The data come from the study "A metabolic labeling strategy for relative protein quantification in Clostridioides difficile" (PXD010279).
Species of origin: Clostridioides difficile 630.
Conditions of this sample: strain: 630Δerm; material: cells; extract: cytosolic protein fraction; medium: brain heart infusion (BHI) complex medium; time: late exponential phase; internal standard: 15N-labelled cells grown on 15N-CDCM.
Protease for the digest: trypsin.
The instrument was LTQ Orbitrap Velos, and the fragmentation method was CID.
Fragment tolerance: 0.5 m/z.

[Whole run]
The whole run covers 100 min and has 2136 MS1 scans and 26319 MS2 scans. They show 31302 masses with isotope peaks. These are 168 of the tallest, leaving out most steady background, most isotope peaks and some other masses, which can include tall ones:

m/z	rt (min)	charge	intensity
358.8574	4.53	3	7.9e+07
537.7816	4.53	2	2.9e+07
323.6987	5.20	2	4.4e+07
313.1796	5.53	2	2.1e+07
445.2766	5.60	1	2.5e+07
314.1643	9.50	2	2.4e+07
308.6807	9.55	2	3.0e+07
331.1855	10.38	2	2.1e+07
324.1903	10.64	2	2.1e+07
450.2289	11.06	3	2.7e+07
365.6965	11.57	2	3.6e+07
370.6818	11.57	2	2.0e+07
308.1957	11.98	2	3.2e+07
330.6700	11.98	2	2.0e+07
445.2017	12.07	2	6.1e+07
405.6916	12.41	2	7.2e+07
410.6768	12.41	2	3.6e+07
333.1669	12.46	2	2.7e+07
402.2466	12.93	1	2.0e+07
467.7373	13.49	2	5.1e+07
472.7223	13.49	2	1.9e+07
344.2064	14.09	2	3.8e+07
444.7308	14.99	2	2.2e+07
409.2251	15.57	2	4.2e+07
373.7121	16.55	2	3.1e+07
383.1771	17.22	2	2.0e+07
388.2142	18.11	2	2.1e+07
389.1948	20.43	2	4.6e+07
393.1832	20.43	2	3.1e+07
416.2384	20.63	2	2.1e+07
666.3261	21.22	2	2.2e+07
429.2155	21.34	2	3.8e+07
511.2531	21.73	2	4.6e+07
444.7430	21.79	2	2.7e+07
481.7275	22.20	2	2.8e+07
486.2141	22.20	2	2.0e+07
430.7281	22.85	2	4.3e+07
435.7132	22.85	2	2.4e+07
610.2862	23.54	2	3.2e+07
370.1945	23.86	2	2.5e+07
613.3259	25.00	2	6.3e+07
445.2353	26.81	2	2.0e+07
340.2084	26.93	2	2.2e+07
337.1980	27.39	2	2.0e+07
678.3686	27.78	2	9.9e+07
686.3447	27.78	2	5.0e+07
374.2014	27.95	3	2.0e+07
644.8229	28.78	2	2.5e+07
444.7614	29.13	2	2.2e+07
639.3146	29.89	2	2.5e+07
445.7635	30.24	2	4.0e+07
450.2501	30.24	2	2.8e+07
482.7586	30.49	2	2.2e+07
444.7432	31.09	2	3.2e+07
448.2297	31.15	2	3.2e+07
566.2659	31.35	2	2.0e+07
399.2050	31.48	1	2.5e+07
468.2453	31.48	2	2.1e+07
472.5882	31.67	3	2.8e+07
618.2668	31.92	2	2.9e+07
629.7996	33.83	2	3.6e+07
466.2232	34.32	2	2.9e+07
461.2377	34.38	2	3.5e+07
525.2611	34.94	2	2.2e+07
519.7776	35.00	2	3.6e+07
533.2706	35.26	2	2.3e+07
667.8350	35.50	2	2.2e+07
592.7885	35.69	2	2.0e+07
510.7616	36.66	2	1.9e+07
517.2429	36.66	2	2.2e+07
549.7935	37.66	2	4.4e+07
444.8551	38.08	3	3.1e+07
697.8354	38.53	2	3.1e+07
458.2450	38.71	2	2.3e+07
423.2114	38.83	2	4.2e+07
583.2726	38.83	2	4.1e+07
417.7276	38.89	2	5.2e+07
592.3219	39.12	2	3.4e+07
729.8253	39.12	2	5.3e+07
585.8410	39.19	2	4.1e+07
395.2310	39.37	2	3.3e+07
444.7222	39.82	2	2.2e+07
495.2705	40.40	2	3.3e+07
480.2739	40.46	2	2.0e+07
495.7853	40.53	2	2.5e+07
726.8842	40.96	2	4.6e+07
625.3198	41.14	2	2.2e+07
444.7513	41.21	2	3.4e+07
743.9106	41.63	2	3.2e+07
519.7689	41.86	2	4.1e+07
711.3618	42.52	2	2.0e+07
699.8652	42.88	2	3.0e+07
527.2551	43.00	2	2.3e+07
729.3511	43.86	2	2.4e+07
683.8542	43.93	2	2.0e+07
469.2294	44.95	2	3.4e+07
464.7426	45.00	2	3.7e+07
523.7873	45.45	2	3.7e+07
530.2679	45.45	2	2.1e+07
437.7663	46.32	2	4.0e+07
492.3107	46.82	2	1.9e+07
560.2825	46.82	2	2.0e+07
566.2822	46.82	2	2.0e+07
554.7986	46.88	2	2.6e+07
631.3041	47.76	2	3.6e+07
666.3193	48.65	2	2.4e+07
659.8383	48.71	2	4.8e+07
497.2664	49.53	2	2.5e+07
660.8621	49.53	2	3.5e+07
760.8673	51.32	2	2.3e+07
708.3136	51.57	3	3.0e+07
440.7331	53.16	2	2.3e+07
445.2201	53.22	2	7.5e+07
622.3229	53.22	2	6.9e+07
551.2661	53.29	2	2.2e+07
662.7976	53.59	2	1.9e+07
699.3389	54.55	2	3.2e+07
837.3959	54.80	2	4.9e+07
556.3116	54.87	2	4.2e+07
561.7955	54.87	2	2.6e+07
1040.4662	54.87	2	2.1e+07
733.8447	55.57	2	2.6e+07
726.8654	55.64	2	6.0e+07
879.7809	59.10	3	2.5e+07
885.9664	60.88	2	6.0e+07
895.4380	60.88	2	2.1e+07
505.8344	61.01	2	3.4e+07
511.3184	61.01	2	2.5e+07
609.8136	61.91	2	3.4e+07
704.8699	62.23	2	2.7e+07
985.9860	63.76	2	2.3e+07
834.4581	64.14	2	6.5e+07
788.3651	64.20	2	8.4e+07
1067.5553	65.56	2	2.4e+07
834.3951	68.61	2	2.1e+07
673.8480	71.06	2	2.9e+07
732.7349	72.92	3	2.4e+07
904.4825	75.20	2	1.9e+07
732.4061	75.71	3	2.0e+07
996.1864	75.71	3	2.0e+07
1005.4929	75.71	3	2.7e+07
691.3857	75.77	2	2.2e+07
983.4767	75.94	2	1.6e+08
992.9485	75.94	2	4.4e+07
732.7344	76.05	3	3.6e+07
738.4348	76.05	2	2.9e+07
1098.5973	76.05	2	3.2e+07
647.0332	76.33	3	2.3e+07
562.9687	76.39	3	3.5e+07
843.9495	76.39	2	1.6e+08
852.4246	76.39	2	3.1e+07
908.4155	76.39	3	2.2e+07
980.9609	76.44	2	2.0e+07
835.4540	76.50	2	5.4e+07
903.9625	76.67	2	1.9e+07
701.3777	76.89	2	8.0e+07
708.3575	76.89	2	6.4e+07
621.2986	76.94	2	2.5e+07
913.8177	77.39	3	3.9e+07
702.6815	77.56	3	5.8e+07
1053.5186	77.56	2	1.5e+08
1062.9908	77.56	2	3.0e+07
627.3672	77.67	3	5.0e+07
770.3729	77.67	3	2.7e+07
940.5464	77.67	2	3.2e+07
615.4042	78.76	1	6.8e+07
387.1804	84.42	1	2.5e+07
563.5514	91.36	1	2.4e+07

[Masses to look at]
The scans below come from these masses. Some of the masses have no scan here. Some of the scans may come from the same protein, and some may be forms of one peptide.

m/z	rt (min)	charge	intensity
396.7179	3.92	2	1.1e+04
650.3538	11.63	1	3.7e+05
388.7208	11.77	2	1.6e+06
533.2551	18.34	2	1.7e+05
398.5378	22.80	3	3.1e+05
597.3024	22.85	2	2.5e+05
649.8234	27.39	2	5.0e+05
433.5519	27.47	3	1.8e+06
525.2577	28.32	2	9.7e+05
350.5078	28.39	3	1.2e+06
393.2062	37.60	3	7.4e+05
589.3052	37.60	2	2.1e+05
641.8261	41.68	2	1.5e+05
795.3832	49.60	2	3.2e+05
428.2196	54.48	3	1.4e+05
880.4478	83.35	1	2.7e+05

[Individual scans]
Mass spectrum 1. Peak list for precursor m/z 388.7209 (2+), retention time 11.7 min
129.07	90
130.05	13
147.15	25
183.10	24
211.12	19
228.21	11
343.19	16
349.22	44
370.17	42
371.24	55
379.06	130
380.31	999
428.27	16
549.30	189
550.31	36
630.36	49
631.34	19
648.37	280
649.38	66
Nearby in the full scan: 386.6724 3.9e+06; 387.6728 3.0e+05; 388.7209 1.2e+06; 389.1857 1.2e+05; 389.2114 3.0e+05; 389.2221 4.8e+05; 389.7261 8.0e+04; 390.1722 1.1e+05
Proposed peptide: KVAEAMK
Posterior probability: 99%
From: NAD-specific glutamate dehydrogenase (gluD, P27346)
Fragment annotation: 129.07 y1-H2O, 147.15 y1, 228.21 b2, 349.22 y3, 428.27 b4, 549.30 y5, 550.31 y5 13C, 648.37 y6, 649.38 y6 13C

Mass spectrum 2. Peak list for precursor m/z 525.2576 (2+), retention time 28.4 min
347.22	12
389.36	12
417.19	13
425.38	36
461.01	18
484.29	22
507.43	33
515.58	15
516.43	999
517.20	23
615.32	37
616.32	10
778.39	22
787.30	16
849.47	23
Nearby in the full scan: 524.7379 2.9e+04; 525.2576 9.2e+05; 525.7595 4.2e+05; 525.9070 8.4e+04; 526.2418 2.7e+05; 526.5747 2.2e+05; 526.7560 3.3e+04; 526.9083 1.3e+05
Proposed peptide: EAAYMHSIK
Posterior probability: 99%
From: NAD-specific glutamate dehydrogenase (gluD, P27346)
Fragment annotation: 347.22 y3, 417.19 b4-H2O, 425.38 y7(2+), 484.29 y4, 516.43 precursor-H2O(2+), 615.32 y5, 616.32 y5 13C, 778.39 y6, 849.47 y7

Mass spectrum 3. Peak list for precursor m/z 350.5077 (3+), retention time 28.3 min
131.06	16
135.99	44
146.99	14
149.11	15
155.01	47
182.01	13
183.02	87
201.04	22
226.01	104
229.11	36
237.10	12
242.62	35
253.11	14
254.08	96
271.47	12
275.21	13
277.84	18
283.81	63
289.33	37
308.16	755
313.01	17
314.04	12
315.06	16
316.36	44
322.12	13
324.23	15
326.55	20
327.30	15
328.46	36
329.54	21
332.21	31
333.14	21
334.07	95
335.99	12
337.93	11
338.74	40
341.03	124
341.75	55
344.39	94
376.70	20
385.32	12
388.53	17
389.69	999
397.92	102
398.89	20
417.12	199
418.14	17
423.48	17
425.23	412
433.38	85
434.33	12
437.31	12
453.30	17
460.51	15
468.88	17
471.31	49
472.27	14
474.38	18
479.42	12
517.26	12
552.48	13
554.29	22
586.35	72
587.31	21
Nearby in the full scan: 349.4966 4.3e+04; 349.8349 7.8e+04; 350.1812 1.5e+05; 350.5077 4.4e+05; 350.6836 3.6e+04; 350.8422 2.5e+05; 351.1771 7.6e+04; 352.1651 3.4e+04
Proposed peptide: EAAYMHSIK
Posterior probability: 99%
From: NAD-specific glutamate dehydrogenase (gluD, P27346)
Fragment annotation: 135.99 Imm-Y, 183.02 b2-H2O, 201.04 b2, 242.62 y4(2+), 254.08 b3-H2O, 308.16 y5(2+), 389.69 y6(2+), 417.12 b4-H2O or y7-NH3(2+), 425.23 y7(2+)

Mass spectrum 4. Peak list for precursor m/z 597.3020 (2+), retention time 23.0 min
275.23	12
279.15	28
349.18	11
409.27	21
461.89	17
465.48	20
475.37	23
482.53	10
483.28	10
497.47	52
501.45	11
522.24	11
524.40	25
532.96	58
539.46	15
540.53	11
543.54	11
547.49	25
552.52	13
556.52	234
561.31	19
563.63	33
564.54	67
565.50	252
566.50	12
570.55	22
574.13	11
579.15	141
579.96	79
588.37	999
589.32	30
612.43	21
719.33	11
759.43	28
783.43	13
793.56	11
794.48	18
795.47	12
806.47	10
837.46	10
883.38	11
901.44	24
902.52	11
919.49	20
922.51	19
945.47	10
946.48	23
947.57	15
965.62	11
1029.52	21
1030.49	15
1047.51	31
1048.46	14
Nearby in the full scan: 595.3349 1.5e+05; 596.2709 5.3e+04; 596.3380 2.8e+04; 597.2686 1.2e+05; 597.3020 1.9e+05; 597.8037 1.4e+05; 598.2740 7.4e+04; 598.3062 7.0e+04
Proposed peptide: EAAYM[Oxidation]HSIKK
Posterior probability: 99%
From: NAD-specific glutamate dehydrogenase (gluD, P27346)
Fragment annotation: 475.37 y4, 497.47 y8(2+), 532.96 y9(2+), 588.37 precursor-H2O(2+), 612.43 y5, 759.43 y6, 901.44 b8-H2O, 902.52 b8-H2O 13C, 919.49 b8, 1029.52 b9-H2O, 1047.51 b9, 1048.46 b9 13C

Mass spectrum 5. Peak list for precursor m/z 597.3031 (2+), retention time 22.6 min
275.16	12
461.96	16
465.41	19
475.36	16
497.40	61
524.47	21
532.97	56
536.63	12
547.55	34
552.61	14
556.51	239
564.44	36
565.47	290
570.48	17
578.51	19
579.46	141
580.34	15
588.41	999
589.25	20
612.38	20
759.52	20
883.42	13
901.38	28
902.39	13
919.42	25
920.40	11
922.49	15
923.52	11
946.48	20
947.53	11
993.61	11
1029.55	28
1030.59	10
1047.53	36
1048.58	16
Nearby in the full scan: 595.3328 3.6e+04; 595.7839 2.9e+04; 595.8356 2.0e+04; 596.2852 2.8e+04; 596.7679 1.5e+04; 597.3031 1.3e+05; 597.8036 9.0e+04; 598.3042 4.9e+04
Same precursor as scan 4 and at about the same time. Shared peaks include scan 4's b8, y4, y5, y6, y8(2+) and y9(2+).
Proposed peptide: EAAYM[Oxidation]HSIKK
Posterior probability: 99%
From: NAD-specific glutamate dehydrogenase (gluD, P27346)
Fragment annotation: 475.36 y4, 497.40 y8(2+), 532.97 y9(2+), 588.41 precursor-H2O(2+), 612.38 y5, 759.52 y6, 901.38 b8-H2O, 902.39 b8-H2O 13C, 919.42 b8, 920.40 b8 13C, 1029.55 b9-H2O

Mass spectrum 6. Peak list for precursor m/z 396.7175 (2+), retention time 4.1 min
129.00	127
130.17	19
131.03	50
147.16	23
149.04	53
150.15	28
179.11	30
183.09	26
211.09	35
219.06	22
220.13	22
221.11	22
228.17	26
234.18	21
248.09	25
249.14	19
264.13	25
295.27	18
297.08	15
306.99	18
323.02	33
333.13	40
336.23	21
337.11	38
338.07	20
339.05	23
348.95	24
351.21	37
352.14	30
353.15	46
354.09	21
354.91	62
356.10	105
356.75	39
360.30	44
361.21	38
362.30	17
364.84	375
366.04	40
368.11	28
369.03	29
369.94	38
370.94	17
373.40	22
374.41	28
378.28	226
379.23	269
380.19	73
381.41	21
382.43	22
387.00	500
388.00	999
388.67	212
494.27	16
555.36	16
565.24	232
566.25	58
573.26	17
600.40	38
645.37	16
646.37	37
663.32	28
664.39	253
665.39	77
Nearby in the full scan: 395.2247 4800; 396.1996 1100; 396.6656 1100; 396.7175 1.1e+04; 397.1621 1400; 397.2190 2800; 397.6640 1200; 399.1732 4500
Relative to scan 1, this peptide measures about 15.99 Da heavier. The peaks in common include that scan's b2 and y1. Shifted by that mass: that scan's y3 to 364.84, y5 to 565.24, y6 to 664.39.
Proposed peptide: KVAEAM[Oxidation]K
Posterior probability: 98%
From: NAD-specific glutamate dehydrogenase (gluD, P27346)
Fragment annotation: 129.00 y1-H2O, 147.16 y1, 211.09 b2-NH3, 228.17 b2, 364.84 y3, 366.04 y3 13C, 388.00 precursor-H2O(2+), 388.67 precursor-NH3(2+), 565.24 y5, 566.25 y5 13C, 664.39 y6, 665.39 y6 13C

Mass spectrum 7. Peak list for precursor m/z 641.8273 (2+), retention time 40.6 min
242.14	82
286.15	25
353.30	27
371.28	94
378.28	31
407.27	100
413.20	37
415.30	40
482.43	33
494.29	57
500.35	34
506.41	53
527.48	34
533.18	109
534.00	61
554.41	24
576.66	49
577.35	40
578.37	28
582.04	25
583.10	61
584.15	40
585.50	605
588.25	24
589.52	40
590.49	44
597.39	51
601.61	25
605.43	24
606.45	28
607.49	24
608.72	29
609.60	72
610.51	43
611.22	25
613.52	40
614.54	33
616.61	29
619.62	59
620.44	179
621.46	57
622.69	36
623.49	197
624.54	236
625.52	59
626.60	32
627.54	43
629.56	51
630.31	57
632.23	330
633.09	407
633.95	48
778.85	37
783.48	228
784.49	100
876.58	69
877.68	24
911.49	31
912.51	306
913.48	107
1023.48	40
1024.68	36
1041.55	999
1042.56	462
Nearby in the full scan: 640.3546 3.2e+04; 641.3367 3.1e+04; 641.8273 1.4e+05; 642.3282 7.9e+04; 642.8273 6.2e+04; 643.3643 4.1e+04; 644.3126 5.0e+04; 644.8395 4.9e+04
Proposed peptide: IKEEYNVTMR
Posterior probability: 99%
From: NAD-specific glutamate dehydrogenase (gluD, P27346)
Fragment annotation: 242.14 b2, 353.30 b3-H2O, 371.28 b3, 407.27 y3, 482.43 b4-H2O, 500.35 b4, 506.41 y4, 585.50 y9(2+), 620.44 y5, 621.46 y5 13C, 633.09 precursor-H2O(2+), 783.48 y6, 784.49 y6 13C, 876.58 b7, 877.68 b7 13C, 912.51 y7, 913.48 y7 13C, 1023.48 y8-H2O, 1041.55 y8, 1042.56 y8 13C

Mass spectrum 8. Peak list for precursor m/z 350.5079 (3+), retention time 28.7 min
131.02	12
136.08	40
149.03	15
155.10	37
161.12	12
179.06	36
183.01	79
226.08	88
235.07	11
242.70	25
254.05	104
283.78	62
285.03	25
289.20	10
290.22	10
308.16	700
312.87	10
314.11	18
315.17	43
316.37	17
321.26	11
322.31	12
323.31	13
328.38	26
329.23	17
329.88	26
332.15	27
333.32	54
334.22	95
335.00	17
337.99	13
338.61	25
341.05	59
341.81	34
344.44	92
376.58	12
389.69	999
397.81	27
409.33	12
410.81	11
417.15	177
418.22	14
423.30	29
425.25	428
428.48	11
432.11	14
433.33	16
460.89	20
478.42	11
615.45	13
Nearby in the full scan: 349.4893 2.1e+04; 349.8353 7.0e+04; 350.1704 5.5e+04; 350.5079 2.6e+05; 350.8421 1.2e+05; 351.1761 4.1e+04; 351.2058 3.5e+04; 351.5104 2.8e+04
The same precursor as scan 3 and at about the same time. Shared peaks include that scan's y4(2+), y5(2+), y6(2+) and y7(2+).
Proposed peptide: EAAYMHSIK
Posterior probability: 99%
From: NAD-specific glutamate dehydrogenase (gluD, P27346)
Fragment annotation: 136.08 Imm-Y, 183.01 b2-H2O, 242.70 y4(2+), 254.05 b3-H2O, 308.16 y5(2+), 344.44 precursor-H2O(3+), 389.69 y6(2+), 417.15 b4-H2O, 418.22 b4-H2O 13C, 425.25 y7(2+)

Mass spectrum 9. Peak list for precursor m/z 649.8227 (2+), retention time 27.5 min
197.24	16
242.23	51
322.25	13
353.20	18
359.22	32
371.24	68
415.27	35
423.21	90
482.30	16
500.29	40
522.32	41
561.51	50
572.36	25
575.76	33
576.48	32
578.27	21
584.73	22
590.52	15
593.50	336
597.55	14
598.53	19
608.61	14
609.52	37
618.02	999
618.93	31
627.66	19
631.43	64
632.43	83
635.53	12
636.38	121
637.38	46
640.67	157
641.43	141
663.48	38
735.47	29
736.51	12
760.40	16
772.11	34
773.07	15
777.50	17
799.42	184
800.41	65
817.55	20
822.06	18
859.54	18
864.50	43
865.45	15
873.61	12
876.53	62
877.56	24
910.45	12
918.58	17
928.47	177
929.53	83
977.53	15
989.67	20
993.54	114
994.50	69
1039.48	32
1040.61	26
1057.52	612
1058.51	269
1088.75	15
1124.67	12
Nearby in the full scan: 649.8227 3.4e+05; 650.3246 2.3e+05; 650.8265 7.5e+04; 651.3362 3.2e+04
Compared with scan 7, this peptide measures about 15.99 Da heavier. The peaks in common include scan 7's b2, b3, b4 and b7. Moved by the same mass: scan 7's y3 to 423.21, y4 to 522.32, y5 to 636.38, y6 to 799.42, y7 to 928.47.
Proposed peptide: IKEEYNVTM[Oxidation]R
Posterior probability: 99%
From: NAD-specific glutamate dehydrogenase (gluD, P27346)
Fragment annotation: 242.23 b2, 371.24 b3, 423.21 y3, 500.29 b4, 522.32 y4, 593.50 y9(2+), 636.38 y5, 637.38 y5 13C, 640.67 precursor-H2O(2+), 663.48 b5, 799.42 y6, 800.41 y6 13C, 876.53 b7, 877.56 b7 13C, 928.47 y7, 929.53 y7 13C, 977.53 b8, 1039.48 y8-H2O, 1040.61 y8-H2O 13C, 1057.52 y8, 1058.51 y8 13C

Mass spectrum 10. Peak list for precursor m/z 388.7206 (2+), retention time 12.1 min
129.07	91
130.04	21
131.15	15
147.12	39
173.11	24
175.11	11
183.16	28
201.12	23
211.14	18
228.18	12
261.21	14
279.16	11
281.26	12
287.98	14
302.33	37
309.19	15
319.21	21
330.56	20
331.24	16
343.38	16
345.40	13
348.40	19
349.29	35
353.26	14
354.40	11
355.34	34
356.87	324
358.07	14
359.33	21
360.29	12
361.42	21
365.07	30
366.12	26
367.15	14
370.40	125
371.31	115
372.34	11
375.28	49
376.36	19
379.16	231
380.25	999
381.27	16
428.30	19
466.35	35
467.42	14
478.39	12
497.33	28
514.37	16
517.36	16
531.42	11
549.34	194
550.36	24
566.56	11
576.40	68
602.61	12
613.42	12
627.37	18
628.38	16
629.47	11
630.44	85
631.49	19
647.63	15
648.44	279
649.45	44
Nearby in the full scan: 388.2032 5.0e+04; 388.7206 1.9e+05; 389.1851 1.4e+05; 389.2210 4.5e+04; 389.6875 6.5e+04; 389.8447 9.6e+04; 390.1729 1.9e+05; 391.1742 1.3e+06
Same precursor as scan 1 and at about the same time. Shared peaks include that scan's y1, y3, y5 and y6.
Proposed peptide: KVAEAMK
Posterior probability: 98%
From: NAD-specific glutamate dehydrogenase (gluD, P27346)
Fragment annotation: 129.07 y1-H2O, 147.12 y1, 349.29 y3, 549.34 y5, 550.36 y5 13C, 630.44 b6, 631.49 b6 13C, 648.44 y6, 649.45 y6 13C

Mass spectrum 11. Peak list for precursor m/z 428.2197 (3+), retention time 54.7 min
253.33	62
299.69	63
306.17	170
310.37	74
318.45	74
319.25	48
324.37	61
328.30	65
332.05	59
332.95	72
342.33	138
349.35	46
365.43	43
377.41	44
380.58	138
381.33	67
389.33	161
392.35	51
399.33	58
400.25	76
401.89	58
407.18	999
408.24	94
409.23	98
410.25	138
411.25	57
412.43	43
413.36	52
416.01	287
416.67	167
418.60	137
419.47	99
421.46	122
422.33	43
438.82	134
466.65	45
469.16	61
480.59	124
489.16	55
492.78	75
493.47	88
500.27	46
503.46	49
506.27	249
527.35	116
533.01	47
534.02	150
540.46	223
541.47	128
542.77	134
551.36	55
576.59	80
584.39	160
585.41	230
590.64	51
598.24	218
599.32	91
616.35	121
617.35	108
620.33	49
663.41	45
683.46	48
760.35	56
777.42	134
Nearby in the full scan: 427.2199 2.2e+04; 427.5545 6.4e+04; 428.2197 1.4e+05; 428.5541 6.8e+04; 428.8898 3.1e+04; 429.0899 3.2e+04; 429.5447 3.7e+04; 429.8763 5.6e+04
The same neutral mass as scan 7, at another charge, but 14 min later. Recurring here: scan 7's b4, y3, y4, y5 and y9(2+).
Proposed peptide: IKEEYNVTMR
Posterior probability: 99%
From: NAD-specific glutamate dehydrogenase (gluD, P27346)
Fragment annotation: 306.17 y2, 389.33 b6(2+), 392.35 y6(2+), 407.18 y3, 408.24 y3 13C, 438.82 b7(2+), 500.27 b4, 506.27 y4, 585.41 y9(2+), 620.33 y5, 663.41 b5, 777.42 b6

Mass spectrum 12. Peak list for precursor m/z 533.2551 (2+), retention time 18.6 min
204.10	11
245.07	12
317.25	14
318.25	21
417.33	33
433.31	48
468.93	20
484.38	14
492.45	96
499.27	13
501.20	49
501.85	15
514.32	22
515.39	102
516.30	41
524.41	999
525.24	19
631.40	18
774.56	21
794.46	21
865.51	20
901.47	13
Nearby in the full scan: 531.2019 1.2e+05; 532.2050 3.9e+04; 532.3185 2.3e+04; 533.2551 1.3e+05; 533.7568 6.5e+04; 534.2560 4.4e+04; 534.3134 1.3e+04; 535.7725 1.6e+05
Proposed peptide: EAAYM[Oxidation]HSIK
Posterior probability: 99%
From: NAD-specific glutamate dehydrogenase (gluD, P27346)
Fragment annotation: 417.33 b4-H2O, 433.31 y7(2+), 524.41 precursor-H2O(2+), 794.46 y6, 901.47 b8-H2O

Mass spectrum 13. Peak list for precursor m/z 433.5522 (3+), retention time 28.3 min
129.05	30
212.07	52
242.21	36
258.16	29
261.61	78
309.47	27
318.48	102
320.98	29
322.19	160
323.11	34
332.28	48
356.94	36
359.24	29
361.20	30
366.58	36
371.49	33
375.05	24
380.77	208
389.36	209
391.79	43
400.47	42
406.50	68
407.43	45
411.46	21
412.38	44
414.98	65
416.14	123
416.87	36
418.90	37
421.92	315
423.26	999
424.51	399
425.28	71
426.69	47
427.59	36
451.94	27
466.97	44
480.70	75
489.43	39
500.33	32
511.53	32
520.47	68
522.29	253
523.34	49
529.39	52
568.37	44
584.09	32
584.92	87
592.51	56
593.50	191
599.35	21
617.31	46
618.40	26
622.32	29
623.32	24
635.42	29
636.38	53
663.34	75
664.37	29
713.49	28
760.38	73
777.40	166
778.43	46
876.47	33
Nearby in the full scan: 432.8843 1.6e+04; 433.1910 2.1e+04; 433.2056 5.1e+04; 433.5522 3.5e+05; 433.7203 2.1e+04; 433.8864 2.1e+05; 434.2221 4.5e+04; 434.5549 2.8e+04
Same neutral mass as scan 9, in a different charge state. Shared peaks include scan 9's b2, b4, b5, b7, y3, y4, y5 and y9(2+).
Proposed peptide: IKEEYNVTM[Oxidation]R
Posterior probability: 99%
From: NAD-specific glutamate dehydrogenase (gluD, P27346)
Fragment annotation: 242.21 b2, 318.48 y5(2+), 322.19 y2, 332.28 b5(2+), 389.36 b6(2+), 423.26 y3, 500.33 b4, 522.29 y4, 523.34 y4 13C, 529.39 y8(2+), 593.50 y9(2+), 636.38 y5, 663.34 b5, 664.37 b5 13C, 777.40 b6, 778.43 b6 13C, 876.47 b7

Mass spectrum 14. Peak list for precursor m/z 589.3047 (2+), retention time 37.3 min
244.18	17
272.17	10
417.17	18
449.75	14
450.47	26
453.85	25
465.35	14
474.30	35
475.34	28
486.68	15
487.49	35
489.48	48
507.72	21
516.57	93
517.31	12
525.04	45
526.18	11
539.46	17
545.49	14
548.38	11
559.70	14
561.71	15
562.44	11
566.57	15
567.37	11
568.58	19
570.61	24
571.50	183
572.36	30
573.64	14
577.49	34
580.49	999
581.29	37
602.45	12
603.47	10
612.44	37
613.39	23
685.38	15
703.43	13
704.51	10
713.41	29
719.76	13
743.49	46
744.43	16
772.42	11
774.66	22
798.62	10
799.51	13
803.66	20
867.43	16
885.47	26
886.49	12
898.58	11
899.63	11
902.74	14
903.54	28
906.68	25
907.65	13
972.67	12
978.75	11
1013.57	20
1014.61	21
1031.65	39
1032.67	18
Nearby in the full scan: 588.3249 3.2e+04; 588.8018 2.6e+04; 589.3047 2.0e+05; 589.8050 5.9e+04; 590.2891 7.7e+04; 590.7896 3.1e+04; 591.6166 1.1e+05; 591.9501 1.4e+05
Compared with scan 4, the neutral mass is about 15.99 Da lighter. The peaks in common include scan 4's y5. Shifted by that mass, divided by the ion's charge: that scan's b8 to 903.54, y6 to 743.49, y8(2+) to 489.48, y9(2+) to 525.04.
Proposed peptide: EAAYMHSIKK
Posterior probability: 99%
From: NAD-specific glutamate dehydrogenase (gluD, P27346)
Fragment annotation: 453.85 y7(2+), 489.48 y8(2+), 525.04 y9(2+), 580.49 precursor-H2O(2+), 612.44 y5, 743.49 y6, 744.43 y6 13C, 885.47 b8-H2O, 886.49 b8-H2O 13C, 903.54 b8, 906.68 y7, 907.65 y7 13C, 1013.57 b9-H2O, 1014.61 b9-NH3

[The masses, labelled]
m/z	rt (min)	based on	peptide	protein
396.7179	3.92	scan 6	KVAEAM[Oxidation]K	gluD
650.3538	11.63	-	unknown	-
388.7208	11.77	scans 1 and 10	KVAEAMK	gluD
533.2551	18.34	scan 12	EAAYM[Oxidation]HSIK	gluD
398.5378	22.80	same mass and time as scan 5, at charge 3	EAAYM[Oxidation]HSIKK	gluD
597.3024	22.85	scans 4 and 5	EAAYM[Oxidation]HSIKK	gluD
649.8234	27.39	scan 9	IKEEYNVTM[Oxidation]R	gluD
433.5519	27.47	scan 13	IKEEYNVTM[Oxidation]R	gluD
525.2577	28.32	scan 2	EAAYMHSIK	gluD
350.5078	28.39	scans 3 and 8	EAAYMHSIK	gluD
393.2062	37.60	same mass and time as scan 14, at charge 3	EAAYMHSIKK	gluD
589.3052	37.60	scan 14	EAAYMHSIKK	gluD
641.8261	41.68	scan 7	IKEEYNVTMR	gluD
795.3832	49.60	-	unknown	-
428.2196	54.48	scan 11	IKEEYNVTMR	gluD
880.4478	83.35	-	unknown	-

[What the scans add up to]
- Scans 1, 2, 3, 4, 5, 6, 7, 8, 9, 10, 11, 12, 13 and 14: 4 peptides of NAD-specific glutamate dehydrogenase (gluD, P27346). These scans cover residues 391-416 of its 421 residues.